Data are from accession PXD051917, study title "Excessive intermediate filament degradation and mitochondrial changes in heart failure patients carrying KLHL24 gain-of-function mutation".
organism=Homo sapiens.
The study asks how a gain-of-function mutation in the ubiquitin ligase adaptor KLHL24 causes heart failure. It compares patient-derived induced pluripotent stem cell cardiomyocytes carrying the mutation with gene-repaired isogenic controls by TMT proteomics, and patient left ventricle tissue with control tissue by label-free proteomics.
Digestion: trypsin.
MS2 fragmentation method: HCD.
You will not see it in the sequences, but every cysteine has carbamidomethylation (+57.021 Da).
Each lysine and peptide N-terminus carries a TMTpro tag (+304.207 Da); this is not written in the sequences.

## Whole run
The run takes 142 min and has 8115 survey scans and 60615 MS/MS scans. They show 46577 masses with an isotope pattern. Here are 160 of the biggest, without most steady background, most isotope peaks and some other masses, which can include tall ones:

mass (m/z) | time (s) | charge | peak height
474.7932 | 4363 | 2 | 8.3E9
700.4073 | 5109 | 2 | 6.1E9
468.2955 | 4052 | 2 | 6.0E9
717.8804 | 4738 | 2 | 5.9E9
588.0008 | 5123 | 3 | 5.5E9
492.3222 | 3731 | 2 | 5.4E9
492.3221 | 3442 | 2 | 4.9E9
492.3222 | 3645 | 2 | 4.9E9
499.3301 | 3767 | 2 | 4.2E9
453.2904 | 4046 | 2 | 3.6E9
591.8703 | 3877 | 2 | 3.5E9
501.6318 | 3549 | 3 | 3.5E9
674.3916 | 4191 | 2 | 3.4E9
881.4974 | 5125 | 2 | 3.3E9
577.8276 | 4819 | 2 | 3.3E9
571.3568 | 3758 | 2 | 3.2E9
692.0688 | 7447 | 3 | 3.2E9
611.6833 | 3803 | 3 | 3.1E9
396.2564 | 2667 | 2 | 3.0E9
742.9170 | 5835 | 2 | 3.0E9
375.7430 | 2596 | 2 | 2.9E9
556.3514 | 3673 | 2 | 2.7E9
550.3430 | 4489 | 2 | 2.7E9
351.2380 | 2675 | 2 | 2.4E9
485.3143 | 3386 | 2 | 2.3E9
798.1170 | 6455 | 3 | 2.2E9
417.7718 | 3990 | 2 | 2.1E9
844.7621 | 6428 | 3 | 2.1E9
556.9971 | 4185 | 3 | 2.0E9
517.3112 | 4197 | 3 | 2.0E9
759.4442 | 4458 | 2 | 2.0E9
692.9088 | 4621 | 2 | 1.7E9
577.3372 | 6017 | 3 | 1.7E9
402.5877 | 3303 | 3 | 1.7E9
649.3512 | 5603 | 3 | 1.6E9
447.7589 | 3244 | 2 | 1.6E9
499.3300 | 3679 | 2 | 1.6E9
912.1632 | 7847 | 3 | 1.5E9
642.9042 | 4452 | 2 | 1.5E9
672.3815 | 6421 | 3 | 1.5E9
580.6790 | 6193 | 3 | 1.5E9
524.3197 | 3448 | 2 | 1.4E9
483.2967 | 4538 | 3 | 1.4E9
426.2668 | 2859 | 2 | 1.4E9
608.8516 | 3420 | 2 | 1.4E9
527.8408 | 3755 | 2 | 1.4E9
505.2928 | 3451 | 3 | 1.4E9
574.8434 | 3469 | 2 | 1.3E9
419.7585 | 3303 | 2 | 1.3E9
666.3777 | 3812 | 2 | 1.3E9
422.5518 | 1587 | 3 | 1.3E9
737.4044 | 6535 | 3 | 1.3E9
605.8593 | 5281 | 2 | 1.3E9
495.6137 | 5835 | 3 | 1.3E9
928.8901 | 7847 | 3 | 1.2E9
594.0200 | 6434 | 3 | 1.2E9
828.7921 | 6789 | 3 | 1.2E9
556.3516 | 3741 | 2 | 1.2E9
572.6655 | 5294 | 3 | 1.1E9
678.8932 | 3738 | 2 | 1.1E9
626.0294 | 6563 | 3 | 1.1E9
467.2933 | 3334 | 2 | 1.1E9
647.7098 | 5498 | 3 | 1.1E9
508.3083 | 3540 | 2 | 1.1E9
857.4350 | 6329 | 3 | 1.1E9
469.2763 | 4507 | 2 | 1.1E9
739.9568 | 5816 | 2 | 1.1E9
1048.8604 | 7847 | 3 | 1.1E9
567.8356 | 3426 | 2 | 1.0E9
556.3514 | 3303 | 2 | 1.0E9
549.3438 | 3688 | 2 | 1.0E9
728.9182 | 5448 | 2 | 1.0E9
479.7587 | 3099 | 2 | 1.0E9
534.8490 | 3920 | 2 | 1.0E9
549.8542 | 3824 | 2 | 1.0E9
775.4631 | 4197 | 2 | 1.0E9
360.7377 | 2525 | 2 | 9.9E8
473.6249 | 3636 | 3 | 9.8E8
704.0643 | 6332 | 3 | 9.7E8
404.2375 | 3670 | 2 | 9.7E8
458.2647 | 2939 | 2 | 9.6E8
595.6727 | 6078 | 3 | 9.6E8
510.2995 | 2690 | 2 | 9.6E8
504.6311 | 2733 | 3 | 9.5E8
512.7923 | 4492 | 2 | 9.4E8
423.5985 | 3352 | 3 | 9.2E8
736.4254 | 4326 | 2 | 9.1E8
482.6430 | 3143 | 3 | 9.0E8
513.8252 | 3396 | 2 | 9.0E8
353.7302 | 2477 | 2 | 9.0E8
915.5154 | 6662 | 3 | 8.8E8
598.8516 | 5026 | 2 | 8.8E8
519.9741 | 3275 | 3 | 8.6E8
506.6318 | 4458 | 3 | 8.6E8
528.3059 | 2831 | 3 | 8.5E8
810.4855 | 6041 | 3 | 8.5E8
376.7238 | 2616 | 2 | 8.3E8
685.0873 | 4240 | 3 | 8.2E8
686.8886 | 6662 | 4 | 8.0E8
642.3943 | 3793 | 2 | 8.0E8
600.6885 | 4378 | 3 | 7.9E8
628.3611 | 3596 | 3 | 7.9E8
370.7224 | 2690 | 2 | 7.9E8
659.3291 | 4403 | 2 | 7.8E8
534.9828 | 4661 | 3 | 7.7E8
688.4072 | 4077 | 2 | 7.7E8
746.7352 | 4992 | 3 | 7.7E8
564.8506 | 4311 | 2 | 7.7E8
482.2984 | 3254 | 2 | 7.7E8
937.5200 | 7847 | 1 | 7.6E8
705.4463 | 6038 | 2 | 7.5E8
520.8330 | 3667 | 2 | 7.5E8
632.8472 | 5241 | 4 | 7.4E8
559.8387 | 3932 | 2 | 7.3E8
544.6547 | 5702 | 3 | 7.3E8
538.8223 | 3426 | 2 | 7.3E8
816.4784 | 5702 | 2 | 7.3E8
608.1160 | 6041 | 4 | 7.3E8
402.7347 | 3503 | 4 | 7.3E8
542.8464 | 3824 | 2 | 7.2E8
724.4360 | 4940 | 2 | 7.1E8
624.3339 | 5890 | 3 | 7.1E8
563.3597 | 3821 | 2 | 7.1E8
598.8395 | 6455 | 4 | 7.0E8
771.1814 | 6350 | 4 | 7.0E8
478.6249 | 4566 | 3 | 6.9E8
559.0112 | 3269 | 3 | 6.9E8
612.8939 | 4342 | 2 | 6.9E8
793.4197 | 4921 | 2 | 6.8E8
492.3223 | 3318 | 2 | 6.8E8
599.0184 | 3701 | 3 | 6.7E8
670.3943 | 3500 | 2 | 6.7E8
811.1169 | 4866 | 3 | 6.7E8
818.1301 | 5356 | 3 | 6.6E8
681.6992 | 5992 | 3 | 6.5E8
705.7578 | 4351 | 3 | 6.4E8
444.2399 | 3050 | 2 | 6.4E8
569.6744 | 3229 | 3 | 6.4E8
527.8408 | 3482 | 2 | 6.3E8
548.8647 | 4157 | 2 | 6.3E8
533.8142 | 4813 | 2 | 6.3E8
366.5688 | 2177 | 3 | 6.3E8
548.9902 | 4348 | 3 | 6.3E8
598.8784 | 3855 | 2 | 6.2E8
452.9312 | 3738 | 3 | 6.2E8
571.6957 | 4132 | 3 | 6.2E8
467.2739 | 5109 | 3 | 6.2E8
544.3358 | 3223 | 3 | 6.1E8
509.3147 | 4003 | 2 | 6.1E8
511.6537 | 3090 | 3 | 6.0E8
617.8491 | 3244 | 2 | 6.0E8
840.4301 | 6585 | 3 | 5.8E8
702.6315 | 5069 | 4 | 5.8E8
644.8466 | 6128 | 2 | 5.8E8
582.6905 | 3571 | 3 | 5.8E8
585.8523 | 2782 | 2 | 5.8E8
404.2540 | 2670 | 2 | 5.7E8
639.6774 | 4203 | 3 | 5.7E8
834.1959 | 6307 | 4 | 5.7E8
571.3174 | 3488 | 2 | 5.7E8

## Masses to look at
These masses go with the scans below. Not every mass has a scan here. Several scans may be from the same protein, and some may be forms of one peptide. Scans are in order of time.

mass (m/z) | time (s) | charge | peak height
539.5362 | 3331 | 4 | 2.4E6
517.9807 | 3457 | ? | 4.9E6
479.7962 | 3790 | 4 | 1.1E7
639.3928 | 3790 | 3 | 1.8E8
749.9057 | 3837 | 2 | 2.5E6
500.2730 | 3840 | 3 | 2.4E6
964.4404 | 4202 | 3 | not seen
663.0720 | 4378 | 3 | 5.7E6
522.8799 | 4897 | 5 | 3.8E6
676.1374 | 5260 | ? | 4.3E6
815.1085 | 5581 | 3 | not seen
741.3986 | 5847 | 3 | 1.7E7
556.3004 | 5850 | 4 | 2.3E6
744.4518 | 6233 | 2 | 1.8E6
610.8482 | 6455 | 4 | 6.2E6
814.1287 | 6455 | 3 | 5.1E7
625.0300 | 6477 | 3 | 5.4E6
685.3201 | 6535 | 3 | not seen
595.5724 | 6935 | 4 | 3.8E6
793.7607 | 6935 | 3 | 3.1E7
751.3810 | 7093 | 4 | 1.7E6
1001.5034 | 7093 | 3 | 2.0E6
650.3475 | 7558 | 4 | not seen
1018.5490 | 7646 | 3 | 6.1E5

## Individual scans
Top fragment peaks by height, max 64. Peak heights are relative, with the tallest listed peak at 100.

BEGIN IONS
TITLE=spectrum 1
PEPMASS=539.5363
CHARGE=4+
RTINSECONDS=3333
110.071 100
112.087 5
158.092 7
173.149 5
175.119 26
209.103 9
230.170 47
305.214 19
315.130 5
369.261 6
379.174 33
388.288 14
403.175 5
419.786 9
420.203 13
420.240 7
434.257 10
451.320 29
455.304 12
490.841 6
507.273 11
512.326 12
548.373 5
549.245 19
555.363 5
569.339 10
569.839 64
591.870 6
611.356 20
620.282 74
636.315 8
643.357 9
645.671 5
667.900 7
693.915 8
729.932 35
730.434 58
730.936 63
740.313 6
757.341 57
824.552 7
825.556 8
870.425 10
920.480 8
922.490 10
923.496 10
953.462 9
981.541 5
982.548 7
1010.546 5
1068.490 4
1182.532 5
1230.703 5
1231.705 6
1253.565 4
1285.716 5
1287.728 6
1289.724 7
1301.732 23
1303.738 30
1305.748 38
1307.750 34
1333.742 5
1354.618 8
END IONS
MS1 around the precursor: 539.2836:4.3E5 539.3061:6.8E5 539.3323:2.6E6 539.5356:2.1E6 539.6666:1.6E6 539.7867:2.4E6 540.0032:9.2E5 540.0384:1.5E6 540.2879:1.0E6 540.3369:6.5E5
Candidates: {"KTANDM[+15.9949]IHAENMR": 0.99}
Annotated peaks: y1 (175.119); y3 (420.203); y4 (549.245); y5 (620.282); y6 (757.341); y6^2 (379.174); y7 (870.425); b1^2 (369.261); b2^2 (419.786); b3^2 (455.304); b4^2 (512.326); b5^2 (569.839); b6 (1285.716); b6^2 (643.357); y1-NH3 (158.092); y3-NH3 (403.175); y6-NH3 (740.313); y8-CH4SO (953.462); y9-CH4SO (1068.490); y10-CH4SO (1182.532); y11-CH4SO (1253.565); y12-CH4SO (1354.618); HA internal (209.103); AEN internal (315.130); immonium H (110.071); immonium R-NH3 (112.087); intact tag (305.214)

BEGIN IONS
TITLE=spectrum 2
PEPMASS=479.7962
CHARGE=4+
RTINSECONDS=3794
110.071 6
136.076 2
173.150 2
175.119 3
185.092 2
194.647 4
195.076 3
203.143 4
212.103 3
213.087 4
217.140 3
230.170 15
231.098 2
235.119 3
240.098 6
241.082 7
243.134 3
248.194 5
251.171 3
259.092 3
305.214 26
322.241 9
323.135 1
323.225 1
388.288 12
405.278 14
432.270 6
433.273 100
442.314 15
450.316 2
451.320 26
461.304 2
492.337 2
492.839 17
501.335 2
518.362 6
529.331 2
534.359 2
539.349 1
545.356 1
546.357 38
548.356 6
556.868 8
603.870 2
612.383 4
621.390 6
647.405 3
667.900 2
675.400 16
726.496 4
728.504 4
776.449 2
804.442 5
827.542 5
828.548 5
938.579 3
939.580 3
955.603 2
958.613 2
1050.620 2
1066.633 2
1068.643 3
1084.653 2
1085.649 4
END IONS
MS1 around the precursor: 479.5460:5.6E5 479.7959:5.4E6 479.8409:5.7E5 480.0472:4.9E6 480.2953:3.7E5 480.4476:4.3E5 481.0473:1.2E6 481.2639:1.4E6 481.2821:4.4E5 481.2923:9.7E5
Candidates: {"QIEEQTKK": 0.99}
Annotated peaks: y1 (451.320); y2^2 (442.314); y3^2 (492.839); y4^2 (556.868); y5^2 (621.390); b1 (433.273); b2 (546.357); b3 (675.400); b4 (804.442); y4-NH3^2 (548.356); y5-H2O^2 (612.383); b2-NH3 (529.331); a1 (405.278); a2 (518.362); a3 (647.405); a4 (776.449); EE-CO internal (231.098); EE-H2O internal (241.082); IE internal (243.134); EE internal (259.092); TK internal (534.359); intact tag (305.214)

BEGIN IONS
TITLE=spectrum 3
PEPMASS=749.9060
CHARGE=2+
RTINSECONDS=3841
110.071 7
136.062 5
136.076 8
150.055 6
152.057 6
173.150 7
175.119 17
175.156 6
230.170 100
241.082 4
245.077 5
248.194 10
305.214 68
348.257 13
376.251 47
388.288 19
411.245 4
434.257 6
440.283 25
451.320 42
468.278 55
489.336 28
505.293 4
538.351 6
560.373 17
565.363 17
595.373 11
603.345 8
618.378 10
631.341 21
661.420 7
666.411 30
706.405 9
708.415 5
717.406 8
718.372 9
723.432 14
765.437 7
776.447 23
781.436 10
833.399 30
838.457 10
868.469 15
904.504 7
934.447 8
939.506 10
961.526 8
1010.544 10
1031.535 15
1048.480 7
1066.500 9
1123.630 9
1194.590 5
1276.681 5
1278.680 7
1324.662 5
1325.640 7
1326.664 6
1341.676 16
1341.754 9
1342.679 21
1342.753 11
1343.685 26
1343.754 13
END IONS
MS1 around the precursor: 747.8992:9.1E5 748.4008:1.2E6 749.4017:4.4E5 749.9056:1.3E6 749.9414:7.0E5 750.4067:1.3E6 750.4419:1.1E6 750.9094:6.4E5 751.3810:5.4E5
Candidates: {"YYSDTNK": 0.99}
Annotated peaks: y1 (451.320); y2 (565.363); y3 (666.411); y4 (781.436); y5 (868.469); y6 (1031.535); b1 (468.278); b2 (631.341); b3 (718.372); b4 (833.399); b5 (934.447); b6 (1048.480); a1 (440.283); a2 (603.345); immonium Y (136.076); intact tag (305.214)

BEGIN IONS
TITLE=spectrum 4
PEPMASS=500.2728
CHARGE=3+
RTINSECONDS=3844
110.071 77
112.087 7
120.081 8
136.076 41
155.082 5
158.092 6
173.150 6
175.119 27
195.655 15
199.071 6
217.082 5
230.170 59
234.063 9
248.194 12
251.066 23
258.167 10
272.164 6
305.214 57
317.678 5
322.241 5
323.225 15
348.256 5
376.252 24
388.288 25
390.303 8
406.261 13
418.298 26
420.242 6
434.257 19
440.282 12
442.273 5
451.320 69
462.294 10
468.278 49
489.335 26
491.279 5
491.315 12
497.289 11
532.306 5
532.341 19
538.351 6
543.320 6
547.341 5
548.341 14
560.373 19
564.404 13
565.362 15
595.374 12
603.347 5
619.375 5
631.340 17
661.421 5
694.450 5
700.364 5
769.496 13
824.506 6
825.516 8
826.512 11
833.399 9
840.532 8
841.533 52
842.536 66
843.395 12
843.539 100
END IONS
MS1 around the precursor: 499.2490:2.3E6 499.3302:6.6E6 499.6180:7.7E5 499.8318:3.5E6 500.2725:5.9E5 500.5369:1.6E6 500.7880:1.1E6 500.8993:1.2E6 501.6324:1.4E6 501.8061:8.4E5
The same neutral mass as scan 3, at another charge and at about the same time. Shared peaks include that scan's b1, b2, b4, y1 and y2.
Candidates: {"YYSDTNK": 0.98}
Annotated peaks: y1 (451.320); y2 (565.362); b1 (468.278); b2 (631.340); b4 (833.399); y2-NH3 (548.341); b3-H2O (700.364); a1 (440.282); a2 (603.347); immonium Y (136.076); intact tag (305.214)

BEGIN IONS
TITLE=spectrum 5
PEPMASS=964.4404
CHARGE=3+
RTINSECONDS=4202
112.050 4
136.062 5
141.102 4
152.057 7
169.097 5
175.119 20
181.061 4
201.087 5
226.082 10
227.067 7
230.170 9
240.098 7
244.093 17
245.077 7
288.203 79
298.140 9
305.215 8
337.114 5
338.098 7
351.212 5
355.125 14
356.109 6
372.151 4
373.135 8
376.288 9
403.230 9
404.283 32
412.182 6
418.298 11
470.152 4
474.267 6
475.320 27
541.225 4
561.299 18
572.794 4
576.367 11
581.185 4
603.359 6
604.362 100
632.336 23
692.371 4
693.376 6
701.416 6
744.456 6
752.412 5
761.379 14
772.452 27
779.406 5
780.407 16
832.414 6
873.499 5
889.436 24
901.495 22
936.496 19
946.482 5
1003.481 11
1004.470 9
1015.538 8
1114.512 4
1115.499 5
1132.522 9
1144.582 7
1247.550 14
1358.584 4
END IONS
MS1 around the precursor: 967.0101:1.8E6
Candidates: {"VAEPAENEQDEQDENGAEASADLR": 0.99}
Annotated peaks: y1 (175.119); y2 (288.203); y3 (403.230); y4 (474.267); y5 (561.299); y6 (632.336); y7 (761.379); y8 (832.414); y9 (889.436); y10 (1003.481); y11 (1132.522); y12 (1247.550); b1 (404.283); b2 (475.320); b3 (604.362); b4 (701.416); b5 (772.452); b6 (901.495); b7 (1015.538); b8 (1144.582); y11-H2O (1114.512); y11-NH3 (1115.499); y13-NH3 (1358.584); a1 (376.288); a3 (576.367); a5 (744.456); a6 (873.499); PA-CO internal (141.102); PA internal (169.097); AE internal (201.087); EN-H2O internal (226.082); DE-H2O internal (227.067); EN internal (244.093); DE internal (245.077); AEP internal (298.140); ENE-H2O internal (355.125); NEQ internal (372.151); ENE internal (373.135); PAEN internal (412.182); PAENE internal (541.225); intact tag (305.215)

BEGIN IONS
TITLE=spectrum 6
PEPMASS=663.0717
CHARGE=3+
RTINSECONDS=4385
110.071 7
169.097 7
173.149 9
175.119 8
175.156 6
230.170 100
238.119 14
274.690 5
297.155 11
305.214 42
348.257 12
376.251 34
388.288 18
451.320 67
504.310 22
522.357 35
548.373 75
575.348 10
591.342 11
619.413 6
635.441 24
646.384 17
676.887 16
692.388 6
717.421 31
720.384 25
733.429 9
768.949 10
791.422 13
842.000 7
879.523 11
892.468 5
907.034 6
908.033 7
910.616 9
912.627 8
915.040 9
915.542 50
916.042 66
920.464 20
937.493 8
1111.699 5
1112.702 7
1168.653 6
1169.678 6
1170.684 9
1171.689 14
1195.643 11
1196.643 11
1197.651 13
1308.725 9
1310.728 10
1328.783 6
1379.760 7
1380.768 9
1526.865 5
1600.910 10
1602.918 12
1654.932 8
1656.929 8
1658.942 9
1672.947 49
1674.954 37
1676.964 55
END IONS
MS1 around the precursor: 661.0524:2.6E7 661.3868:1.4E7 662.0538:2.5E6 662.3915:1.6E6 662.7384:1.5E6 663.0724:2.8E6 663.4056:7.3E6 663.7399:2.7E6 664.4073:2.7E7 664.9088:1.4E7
Candidates: {"AQSEAEKLAK": 0.99}
Annotated peaks: y1 (451.320); y2 (522.357); y3 (635.441); b1 (376.251); b2 (504.310); b3 (591.342); b4 (720.384); b5 (791.422); b6 (920.464); b7^2 (676.887); b8^2 (733.429); b9^2 (768.949); a1 (348.257); a4 (692.388); a6 (892.468); intact tag (305.214)
Probable second peptide in the scan: AQAAAPASVPAQAPK/3 at m/z 662.73, with y2 (548.373); b3 (575.348); y3 (619.413); b4 (646.384); b5 (717.421)

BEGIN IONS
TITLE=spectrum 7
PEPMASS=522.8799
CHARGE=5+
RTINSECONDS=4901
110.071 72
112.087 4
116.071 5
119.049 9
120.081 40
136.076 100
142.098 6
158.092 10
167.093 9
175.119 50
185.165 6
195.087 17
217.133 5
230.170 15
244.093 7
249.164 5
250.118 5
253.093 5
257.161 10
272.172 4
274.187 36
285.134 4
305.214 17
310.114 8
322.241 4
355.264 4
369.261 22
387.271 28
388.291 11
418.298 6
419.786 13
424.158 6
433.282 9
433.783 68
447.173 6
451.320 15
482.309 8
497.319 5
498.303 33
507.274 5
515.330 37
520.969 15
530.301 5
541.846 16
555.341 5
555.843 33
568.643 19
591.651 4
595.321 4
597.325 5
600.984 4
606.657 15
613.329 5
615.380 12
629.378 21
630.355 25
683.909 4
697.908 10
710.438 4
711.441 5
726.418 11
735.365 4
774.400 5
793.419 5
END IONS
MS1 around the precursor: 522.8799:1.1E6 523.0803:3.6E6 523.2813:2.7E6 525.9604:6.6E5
Candidates: {"KEPFFHGHDNYDQLVR": 0.99}
Annotated peaks: y1 (175.119); y2 (274.187); y3 (387.271); y4 (515.330); y5 (630.355); y6 (793.419); b1^2 (369.261); b2^2 (433.783); b3^2 (482.309); b4^2 (555.843); b5^2 (629.378); b6^2 (697.908); b7^2 (726.418); b8^3 (530.301); b9^3 (568.643); b10^3 (606.657); y1-NH3 (158.092); y2-NH3 (257.161); y4-H2O (497.319); y4-NH3 (498.303); y5-NH3 (613.329); HG-CO internal (167.093); HG internal (195.087); DQ internal (244.093); HD internal (253.093); FH internal (285.134); GHD internal (310.114); GHDN internal (424.158); HGHD internal (447.173); immonium H (110.071); immonium R-NH3 (112.087); immonium F (120.081); immonium Y (136.076); intact tag (305.214)

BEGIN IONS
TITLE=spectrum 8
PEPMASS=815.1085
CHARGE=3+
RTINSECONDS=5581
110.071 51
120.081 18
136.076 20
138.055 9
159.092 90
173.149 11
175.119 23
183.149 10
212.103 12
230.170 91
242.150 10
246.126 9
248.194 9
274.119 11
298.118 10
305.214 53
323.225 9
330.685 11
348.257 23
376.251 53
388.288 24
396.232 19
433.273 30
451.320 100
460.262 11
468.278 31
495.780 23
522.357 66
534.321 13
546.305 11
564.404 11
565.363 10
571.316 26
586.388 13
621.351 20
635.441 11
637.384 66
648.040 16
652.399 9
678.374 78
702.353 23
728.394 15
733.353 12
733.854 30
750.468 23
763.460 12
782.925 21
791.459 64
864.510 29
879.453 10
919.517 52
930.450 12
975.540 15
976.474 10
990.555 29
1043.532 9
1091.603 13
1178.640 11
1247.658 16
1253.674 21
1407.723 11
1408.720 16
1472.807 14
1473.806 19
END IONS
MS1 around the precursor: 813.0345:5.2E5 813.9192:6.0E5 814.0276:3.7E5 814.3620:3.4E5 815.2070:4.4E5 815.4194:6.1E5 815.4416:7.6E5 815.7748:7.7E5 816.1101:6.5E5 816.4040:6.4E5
Candidates: {"QTSGLQATSSWQNLDAK": 0.99}
Annotated peaks: y1 (451.320); y2 (522.357); y3 (637.384); y4 (750.468); y5 (864.510); b1 (433.273); b2 (534.321); b3 (621.351); b4 (678.374); b5 (791.459); b6 (919.517); b7 (990.555); b8 (1091.603); b9 (1178.640); y6-NH3 (975.540); b10-H2O (1247.658); a5 (763.460); LQ internal (242.150); SW-CO internal (246.126); SW internal (274.119); immonium W (159.092); intact tag (305.214)

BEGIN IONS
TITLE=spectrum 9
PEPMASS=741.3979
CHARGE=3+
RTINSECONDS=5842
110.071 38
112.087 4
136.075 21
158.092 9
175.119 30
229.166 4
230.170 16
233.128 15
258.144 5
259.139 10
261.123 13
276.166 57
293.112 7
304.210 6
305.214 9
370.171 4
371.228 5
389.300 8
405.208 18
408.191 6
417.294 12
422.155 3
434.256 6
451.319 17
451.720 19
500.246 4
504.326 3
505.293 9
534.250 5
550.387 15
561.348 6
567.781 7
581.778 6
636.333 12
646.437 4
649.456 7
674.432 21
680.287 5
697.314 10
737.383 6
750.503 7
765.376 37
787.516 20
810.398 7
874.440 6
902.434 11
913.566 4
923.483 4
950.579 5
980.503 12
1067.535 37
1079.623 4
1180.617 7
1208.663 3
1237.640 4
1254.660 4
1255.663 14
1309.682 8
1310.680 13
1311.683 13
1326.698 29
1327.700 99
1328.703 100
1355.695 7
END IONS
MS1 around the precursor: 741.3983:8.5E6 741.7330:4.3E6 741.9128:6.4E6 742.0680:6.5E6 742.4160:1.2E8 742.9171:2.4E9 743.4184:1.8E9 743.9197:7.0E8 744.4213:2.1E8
Candidates: {"EAMEHPYFYTVVK": 0.99}
Annotated peaks: y1 (451.319); y2 (550.387); y3 (649.456); y4 (750.503); y5 (913.566); b1 (434.256); b2 (505.293); b3 (636.333); b4 (765.376); b5 (902.434); b5^2 (451.720); b6^2 (500.246); b7^2 (581.778); a4 (737.383); a5 (874.440); PYF internal (408.191); immonium H (110.071); immonium Y (136.075); intact tag (305.214)

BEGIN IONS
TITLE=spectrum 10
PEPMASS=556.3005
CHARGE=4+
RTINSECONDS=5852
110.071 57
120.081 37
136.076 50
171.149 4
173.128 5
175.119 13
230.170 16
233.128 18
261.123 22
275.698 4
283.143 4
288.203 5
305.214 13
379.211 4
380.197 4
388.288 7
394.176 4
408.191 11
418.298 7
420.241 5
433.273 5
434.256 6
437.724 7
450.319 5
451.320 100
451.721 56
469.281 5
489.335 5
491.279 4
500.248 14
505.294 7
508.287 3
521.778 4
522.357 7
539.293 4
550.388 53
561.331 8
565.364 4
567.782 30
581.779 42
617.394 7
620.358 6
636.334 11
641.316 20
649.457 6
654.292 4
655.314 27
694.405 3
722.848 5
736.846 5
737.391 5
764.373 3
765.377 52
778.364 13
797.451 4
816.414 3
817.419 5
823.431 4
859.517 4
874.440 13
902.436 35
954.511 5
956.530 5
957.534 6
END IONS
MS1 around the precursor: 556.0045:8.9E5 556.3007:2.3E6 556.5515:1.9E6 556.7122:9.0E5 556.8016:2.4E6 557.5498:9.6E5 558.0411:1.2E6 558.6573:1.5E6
Same neutral mass as scan 9, in a different charge state and at about the same time. The peaks in common include that scan's b4, b5, b5^2, b6^2, b7^2, y1, y2 and y3.
Candidates: {"EAMEHPYFYTVVK": 0.99}
Annotated peaks: y1 (451.320); y2 (550.388); y2^2 (275.698); y3 (649.457); b1 (434.256); b2 (505.294); b3 (636.334); b4 (765.377); b5 (902.436); b5^2 (451.721); b6^2 (500.248); b7^2 (581.779); b8^2 (655.314); b9^2 (736.846); b10-H2O^2 (778.364); a5 (874.440); PY-CO internal (233.128); PY internal (261.123); PYF internal (408.191); immonium H (110.071); immonium F (120.081); immonium Y (136.076); intact tag (305.214)

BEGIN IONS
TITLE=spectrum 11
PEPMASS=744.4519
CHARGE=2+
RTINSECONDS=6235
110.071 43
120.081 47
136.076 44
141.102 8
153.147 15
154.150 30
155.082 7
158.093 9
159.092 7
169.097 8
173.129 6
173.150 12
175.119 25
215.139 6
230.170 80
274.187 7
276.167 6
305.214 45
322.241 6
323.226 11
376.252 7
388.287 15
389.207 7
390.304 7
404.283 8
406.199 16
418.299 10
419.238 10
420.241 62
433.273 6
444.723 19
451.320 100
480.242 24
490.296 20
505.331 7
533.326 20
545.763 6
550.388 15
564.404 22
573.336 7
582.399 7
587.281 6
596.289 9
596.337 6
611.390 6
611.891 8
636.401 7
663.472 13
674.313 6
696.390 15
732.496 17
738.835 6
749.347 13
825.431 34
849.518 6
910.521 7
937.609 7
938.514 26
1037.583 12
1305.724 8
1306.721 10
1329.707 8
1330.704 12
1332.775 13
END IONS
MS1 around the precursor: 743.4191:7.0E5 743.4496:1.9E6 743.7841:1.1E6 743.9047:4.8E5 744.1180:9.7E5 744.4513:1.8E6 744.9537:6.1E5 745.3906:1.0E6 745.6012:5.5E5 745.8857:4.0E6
Candidates: {"DIYELVK": 0.99}
Annotated peaks: y1 (451.320); y2 (550.388); y3 (663.472); b1 (420.241); b2 (533.326); b3 (696.390); b4 (825.431); b5 (938.514); b6 (1037.583); a2 (505.331); a5 (910.521); IYE internal (406.199); immonium Y (136.076); intact tag (305.214)

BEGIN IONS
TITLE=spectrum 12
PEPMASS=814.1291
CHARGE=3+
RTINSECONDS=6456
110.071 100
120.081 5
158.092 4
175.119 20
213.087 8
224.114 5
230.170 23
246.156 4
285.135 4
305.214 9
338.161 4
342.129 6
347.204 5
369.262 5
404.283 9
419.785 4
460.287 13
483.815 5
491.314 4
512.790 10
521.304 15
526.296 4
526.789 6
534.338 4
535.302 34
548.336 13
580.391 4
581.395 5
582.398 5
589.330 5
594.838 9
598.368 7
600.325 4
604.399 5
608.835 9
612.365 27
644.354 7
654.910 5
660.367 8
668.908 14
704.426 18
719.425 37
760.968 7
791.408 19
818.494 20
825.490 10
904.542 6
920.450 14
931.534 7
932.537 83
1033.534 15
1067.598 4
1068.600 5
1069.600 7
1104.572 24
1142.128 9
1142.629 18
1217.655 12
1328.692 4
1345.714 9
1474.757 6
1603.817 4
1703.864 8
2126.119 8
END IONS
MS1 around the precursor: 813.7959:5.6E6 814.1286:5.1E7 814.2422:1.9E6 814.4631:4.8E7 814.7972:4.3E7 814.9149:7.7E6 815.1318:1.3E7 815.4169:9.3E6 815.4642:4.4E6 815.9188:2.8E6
Candidates: {"KTQEQLALEMAELTAR": 0.99}
Annotated peaks: y1 (175.119); y2 (246.156); y3 (347.204); y4 (460.287); y5 (589.330); y6 (660.367); y7 (791.408); y8 (920.450); y9 (1033.534); y10 (1104.572); y11 (1217.655); y12 (1345.714); y13 (1474.757); y15 (1703.864); b1^2 (369.262); b2^2 (419.785); b3^2 (483.815); b4^2 (548.336); b5^2 (612.365); b6^2 (668.908); b7^2 (704.426); b8^2 (760.968); b9^2 (825.490); y1-NH3 (158.092); y11-H2O^2 (600.325); y12-NH3 (1328.692); intact tag (305.214)

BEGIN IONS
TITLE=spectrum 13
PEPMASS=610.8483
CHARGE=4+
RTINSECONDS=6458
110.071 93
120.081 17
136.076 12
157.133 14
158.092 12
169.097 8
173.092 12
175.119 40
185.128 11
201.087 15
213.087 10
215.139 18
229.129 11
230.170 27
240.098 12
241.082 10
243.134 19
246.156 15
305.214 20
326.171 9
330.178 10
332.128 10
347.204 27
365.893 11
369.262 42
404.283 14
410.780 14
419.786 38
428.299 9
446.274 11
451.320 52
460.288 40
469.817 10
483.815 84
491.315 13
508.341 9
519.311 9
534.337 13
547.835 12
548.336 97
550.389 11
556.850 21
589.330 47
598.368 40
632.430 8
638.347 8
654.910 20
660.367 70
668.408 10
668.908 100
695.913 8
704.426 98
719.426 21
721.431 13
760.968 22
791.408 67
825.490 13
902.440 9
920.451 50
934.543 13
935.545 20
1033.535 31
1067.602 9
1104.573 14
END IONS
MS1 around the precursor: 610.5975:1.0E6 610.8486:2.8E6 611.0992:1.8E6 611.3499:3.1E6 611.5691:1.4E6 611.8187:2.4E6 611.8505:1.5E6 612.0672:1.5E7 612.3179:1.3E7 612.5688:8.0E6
Same neutral mass as scan 12, at another charge and at about the same time. The peaks in common include scan 12's y3, y4, y5, y6, y7, y8, y9 and y10.
Candidates: {"KTQEQLALEMAELTAR": 0.99}
Annotated peaks: y1 (175.119); y2 (246.156); y3 (347.204); y4 (460.288); y5 (589.330); y6 (660.367); y7 (791.408); y8 (920.451); y9 (1033.535); y10 (1104.573); b1^2 (369.262); b2^2 (419.786); b3^2 (483.815); b4^2 (548.336); b6^2 (668.908); b7^2 (704.426); b8^2 (760.968); b9^2 (825.490); y1-NH3 (158.092); y2-NH3 (229.129); y3-NH3 (330.178); y8-H2O (902.440); b2-H2O^2 (410.780); b7-NH3^2 (695.913); LA-CO internal (157.133); TA internal (173.092); LA internal (185.128); AE internal (201.087); LT internal (215.139); LE internal (243.134); EMA internal (332.128); intact tag (305.214)

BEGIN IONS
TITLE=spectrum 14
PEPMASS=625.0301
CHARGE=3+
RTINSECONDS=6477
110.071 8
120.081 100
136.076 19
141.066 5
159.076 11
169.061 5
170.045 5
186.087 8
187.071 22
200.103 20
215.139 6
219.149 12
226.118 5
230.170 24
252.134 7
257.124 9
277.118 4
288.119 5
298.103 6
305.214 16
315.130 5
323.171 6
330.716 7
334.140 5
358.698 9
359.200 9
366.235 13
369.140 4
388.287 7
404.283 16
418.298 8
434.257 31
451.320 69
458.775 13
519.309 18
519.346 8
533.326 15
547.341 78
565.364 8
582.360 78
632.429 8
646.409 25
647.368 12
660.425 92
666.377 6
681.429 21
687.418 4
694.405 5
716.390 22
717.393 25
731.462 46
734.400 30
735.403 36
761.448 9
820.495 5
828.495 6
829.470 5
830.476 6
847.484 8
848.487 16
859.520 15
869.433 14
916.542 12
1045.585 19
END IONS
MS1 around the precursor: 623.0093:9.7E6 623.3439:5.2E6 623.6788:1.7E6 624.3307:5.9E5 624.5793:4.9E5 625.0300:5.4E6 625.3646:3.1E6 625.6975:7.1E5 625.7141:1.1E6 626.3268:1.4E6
Candidates: {"ELIAQGEFVMK": 0.99}
Annotated peaks: y1 (451.320); y2 (582.360); y3 (681.429); y4 (828.495); b1 (434.257); b2 (547.341); b3 (660.425); b4 (731.462); b5 (859.520); b6 (916.542); b7 (1045.585); a2 (519.346); a3 (632.429); GE-CO internal (159.076); GE-H2O internal (169.061); QG internal (186.087); GE internal (187.071); AQ internal (200.103); AQG internal (257.124); EF internal (277.118); QGE internal (315.130); GEF internal (334.140); immonium F (120.081); intact tag (305.214)

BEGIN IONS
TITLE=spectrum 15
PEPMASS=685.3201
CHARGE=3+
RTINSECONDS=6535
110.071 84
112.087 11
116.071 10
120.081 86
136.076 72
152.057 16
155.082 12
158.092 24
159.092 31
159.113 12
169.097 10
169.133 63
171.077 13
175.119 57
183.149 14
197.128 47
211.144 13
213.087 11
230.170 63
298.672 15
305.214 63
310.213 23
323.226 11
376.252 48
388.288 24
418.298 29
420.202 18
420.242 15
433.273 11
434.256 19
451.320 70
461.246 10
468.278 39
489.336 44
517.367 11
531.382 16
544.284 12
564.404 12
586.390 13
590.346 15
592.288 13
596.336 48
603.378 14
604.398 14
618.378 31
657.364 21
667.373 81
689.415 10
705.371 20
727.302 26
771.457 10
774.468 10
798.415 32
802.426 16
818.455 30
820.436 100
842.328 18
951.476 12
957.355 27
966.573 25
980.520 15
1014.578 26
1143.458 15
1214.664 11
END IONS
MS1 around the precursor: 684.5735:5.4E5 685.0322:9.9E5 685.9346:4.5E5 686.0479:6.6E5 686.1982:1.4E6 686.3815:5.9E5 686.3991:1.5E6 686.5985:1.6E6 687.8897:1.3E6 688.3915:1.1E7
Candidates: {"YQAMLSVDDCFGMGR": 0.99}
Annotated peaks: y1 (175.119); y4 (420.202); y6 (727.302); y7 (842.328); y8 (957.355); y10 (1143.458); b1 (468.278); b2 (596.336); b3 (667.373); b4 (798.415); y1-NH3 (158.092); b6-H2O (980.520); immonium R-NH3 (112.087); immonium F (120.081); immonium Y (136.076); intact tag (305.214)

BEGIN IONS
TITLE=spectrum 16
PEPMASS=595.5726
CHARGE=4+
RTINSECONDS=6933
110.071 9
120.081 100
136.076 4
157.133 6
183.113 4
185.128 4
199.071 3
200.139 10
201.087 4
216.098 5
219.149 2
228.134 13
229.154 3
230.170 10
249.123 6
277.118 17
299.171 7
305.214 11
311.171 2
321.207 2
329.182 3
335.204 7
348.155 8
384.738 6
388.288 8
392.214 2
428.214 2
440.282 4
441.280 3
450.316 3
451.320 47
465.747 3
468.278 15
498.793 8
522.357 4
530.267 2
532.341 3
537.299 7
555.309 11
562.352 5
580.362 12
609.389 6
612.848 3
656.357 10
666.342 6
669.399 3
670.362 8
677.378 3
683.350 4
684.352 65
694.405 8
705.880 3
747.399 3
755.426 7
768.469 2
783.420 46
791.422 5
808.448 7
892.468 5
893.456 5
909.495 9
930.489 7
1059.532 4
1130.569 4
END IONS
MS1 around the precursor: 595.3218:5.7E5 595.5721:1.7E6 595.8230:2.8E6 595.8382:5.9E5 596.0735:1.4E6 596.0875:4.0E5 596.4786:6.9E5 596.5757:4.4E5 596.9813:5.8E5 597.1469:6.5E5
Candidates: {"YSEVFEAINITNNEK": 0.99}
Annotated peaks: y1 (451.320); y2 (580.362); y3 (694.405); y4 (808.448); y5 (909.495); b1 (468.278); b2 (555.309); b3 (684.352); b4 (783.420); b5 (930.489); b6 (1059.532); b7 (1130.569); y2-H2O (562.352); y3-NH3 (677.378); y4-NH3 (791.422); y5-NH3 (892.468); b2-H2O (537.299); b3-H2O (666.342); a1 (440.282); a3 (656.357); a4 (755.426); AI-CO internal (157.133); AI internal (185.128); IN-CO internal (200.139); EA internal (201.087); TN internal (216.098); IN internal (228.134); FE-CO internal (249.123); FE internal (277.118); AIN internal (299.171); NIT-H2O internal (311.171); NIT internal (329.182); FEA internal (348.155); EAIN internal (428.214); immonium F (120.081); immonium Y (136.076); intact tag (305.214)

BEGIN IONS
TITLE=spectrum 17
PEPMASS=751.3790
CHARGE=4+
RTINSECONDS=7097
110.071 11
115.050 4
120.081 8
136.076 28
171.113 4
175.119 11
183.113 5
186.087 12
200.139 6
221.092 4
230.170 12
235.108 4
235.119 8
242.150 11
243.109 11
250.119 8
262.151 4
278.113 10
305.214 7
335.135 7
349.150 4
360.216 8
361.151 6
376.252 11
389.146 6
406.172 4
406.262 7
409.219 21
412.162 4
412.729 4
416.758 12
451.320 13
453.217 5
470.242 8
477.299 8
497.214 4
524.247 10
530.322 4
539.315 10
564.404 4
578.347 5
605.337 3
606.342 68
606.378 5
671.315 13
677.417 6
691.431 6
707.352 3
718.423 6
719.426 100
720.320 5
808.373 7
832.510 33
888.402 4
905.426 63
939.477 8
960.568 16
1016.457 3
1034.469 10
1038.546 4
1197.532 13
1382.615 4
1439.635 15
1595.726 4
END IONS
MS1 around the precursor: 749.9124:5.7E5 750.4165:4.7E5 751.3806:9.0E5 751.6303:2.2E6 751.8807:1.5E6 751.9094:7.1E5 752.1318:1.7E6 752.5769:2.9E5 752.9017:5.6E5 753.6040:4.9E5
Candidates: {"TAELLQVANYGVGGQYEPHFDFSR": 0.99}
Annotated peaks: y1 (175.119); y2 (262.151); y3 (409.219); y4 (524.247); y5 (671.315); y6 (808.373); y7 (905.426); y7^2 (453.217); y8 (1034.469); y9 (1197.532); y11 (1382.615); y12 (1439.635); y12^2 (720.320); y14 (1595.726); b1 (406.262); b2 (477.299); b3 (606.342); b4 (719.426); b5 (832.510); b6 (960.568); y7-NH3 (888.402); y8-H2O (1016.457); a3 (578.347); a4 (691.431); GG internal (115.050); VA internal (171.113); AN internal (186.087); YG internal (221.092); FS internal (235.108); PH internal (235.119); LQ internal (242.150); GGQ internal (243.109); NY-CO internal (250.119); NY internal (278.113); NYG internal (335.135); ANY internal (349.150); ANYG internal (406.172); PHFD internal (497.214); immonium H (110.071); immonium F (120.081); immonium Y (136.076); intact tag (305.214)

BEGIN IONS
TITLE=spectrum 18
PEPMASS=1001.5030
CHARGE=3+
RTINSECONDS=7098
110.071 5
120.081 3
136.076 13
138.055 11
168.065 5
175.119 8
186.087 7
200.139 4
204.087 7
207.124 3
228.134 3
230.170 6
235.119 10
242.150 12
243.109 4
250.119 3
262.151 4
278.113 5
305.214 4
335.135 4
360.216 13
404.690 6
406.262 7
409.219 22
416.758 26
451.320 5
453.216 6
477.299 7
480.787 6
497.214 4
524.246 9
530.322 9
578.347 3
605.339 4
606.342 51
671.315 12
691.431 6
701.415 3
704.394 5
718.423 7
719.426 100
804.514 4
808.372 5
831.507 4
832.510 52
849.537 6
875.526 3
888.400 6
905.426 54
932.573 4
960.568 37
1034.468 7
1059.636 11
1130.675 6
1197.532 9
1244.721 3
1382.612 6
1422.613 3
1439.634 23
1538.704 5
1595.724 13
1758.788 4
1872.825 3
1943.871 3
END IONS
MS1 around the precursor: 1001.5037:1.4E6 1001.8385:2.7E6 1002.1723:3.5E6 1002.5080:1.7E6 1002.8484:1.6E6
The same neutral mass as scan 17, in a different charge state and at about the same time. Shared peaks include scan 17's y6, y7, y7^2, y8, y9, y11, y12 and y14.
Candidates: {"TAELLQVANYGVGGQYEPHFDFSR": 0.99}
Annotated peaks: y1 (175.119); y2 (262.151); y3 (409.219); y4 (524.246); y5 (671.315); y6 (808.372); y6^2 (404.690); y7 (905.426); y7^2 (453.216); y8 (1034.468); y9 (1197.532); y11 (1382.612); y12 (1439.634); y13 (1538.704); y14 (1595.724); y15 (1758.788); y16 (1872.825); y17 (1943.871); b1 (406.262); b2 (477.299); b3 (606.342); b4 (719.426); b5 (832.510); b6 (960.568); b7 (1059.636); b8 (1130.675); b9 (1244.721); y7-NH3 (888.400); y12-NH3 (1422.613); b4-H2O (701.415); a3 (578.347); a4 (691.431); a5 (804.514); a6 (932.573); AN internal (186.087); QV-CO internal (200.139); PH-CO internal (207.124); QV internal (228.134); PH internal (235.119); LQ internal (242.150); GGQ internal (243.109); NY-CO internal (250.119); NY internal (278.113); NYG internal (335.135); PHFD internal (497.214); immonium H (110.071); immonium F (120.081); immonium Y (136.076); intact tag (305.214)

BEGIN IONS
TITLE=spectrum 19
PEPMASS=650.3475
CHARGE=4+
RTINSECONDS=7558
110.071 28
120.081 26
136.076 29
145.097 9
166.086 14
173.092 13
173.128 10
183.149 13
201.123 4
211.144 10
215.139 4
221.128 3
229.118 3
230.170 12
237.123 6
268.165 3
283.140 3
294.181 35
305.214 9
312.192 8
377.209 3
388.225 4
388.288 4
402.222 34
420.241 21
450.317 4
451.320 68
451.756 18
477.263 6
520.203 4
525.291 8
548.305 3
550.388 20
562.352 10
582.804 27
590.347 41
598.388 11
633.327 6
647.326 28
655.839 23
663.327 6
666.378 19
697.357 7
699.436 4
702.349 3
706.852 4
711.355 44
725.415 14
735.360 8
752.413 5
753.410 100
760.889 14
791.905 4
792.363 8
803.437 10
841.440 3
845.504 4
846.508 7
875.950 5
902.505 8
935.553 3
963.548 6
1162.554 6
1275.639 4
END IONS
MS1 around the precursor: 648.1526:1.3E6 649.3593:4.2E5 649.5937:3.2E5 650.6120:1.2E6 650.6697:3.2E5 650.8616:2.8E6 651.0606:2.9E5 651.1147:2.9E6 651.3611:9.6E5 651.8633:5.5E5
Candidates: {"ENDEIEAGIHGLVSMTFK": 0.99}
Annotated peaks: y1 (451.320); y2 (598.388); y3 (699.436); b2 (548.305); b3 (663.327); b4 (792.363); b8 (1162.554); b9 (1275.639); b10^2 (706.852); b11^2 (735.360); b12^2 (791.905); b13^2 (841.440); b14-H2O^2 (875.950); immonium H (110.071); immonium F (120.081); intact tag (305.214)

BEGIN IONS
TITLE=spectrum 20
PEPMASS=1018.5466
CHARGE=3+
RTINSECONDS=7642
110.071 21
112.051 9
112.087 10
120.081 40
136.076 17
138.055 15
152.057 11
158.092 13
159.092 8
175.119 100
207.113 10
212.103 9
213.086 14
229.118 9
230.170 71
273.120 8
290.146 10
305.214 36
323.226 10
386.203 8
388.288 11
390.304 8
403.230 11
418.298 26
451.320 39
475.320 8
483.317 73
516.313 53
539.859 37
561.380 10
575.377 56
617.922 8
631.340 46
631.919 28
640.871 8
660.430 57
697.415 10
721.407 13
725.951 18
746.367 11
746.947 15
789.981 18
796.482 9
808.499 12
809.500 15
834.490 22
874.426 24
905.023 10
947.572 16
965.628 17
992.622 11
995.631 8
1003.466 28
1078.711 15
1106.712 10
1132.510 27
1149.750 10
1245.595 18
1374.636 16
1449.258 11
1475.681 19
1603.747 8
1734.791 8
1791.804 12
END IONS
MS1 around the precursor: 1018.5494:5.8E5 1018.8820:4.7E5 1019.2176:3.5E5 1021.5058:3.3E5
Candidates: {"LKDIALGMQTEIEEQDDILDR": 0.99}
Annotated peaks: y1 (175.119); y2 (290.146); y3 (403.230); y4 (516.313); y5 (631.340); y6 (746.367); y7 (874.426); y8 (1003.466); y9 (1132.510); y10 (1245.595); y11 (1374.636); y12 (1475.681); y13 (1603.747); y14 (1734.791); y15 (1791.804); b1 (418.298); b3 (965.628); b3^2 (483.317); b4 (1078.711); b4^2 (539.859); b5 (1149.750); b5^2 (575.377); b6^2 (631.919); b7^2 (660.430); b8^2 (725.951); b9^2 (789.981); b11^2 (905.023); y1-NH3 (158.092); y2-NH3 (273.120); y3-NH3 (386.203); a1 (390.304); DI internal (229.118); immonium R-NH3 (112.087); intact tag (305.214)

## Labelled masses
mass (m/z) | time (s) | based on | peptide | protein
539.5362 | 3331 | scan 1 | KTANDM[+15.9949]IHAENMR | MSN
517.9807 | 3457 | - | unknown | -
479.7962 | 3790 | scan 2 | QIEEQTKK | MSN
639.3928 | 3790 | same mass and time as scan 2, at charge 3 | QIEEQTKK | MSN
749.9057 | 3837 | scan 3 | YYSDTNK | ETFRF1
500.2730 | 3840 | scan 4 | YYSDTNK | ETFRF1
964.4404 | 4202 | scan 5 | VAEPAENEQDEQDENGAEASADLR | MSN
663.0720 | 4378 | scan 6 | AQSEAEKLAK | MSN
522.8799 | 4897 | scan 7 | KEPFFHGHDNYDQLVR | CSNK2A1
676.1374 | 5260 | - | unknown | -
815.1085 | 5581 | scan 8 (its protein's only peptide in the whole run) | QTSGLQATSSWQNLDAK | ROBO2 (rests on one peptide)
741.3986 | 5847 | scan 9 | EAMEHPYFYTVVK | CSNK2A1 (or a close relative)
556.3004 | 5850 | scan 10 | EAMEHPYFYTVVK | CSNK2A1 (or a close relative)
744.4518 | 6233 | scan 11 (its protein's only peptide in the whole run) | DIYELVK | RAB39B (rests on one peptide)
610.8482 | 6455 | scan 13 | KTQEQLALEMAELTAR | MSN
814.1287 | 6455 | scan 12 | KTQEQLALEMAELTAR | MSN
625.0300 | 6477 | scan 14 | ELIAQGEFVMK | ETFRF1
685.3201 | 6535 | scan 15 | YQAMLSVDDCFGMGR | P4HA2
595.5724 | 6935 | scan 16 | YSEVFEAINITNNEK | CSNK2A1 (or a close relative)
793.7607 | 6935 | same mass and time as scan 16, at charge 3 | YSEVFEAINITNNEK | CSNK2A1 (or a close relative)
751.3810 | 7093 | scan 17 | TAELLQVANYGVGGQYEPHFDFSR | P4HA2
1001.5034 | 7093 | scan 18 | TAELLQVANYGVGGQYEPHFDFSR | P4HA2
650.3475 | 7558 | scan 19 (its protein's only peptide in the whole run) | ENDEIEAGIHGLVSMTFK | FAHD1 (rests on one peptide)
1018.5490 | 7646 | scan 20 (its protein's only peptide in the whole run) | LKDIALGMQTEIEEQDDILDR | SNAP29 (rests on one peptide)

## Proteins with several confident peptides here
- Scans 1, 2, 5, 6, 12 and 13: 5 peptides of Moesin (MSN, P26038). These scans cover residues 353-360, 382-391, 412-427, 472-495 and 538-550 of its 577 residues.
- Scans 3, 4 and 14: 2 peptides of Electron transfer flavoprotein regulatory factor 1 (ETFRF1, Q6IPR1). These scans cover residues 54-64 and 82-88 of its 90 residues.
- Scans 7, 9, 10 and 16: 3 peptides of Casein kinase II subunit alpha (CSNK2A1, P68400). These scans cover residues 50-64, 229-244 and 317-329 of its 391 residues. 2 of the peptides could also come from a close relative.
- Scans 15, 17 and 18: 2 peptides of Prolyl 4-hydroxylase subunit alpha-2 (P4HA2, O15460). These scans cover residues 160-174 and 412-435 of its 535 residues.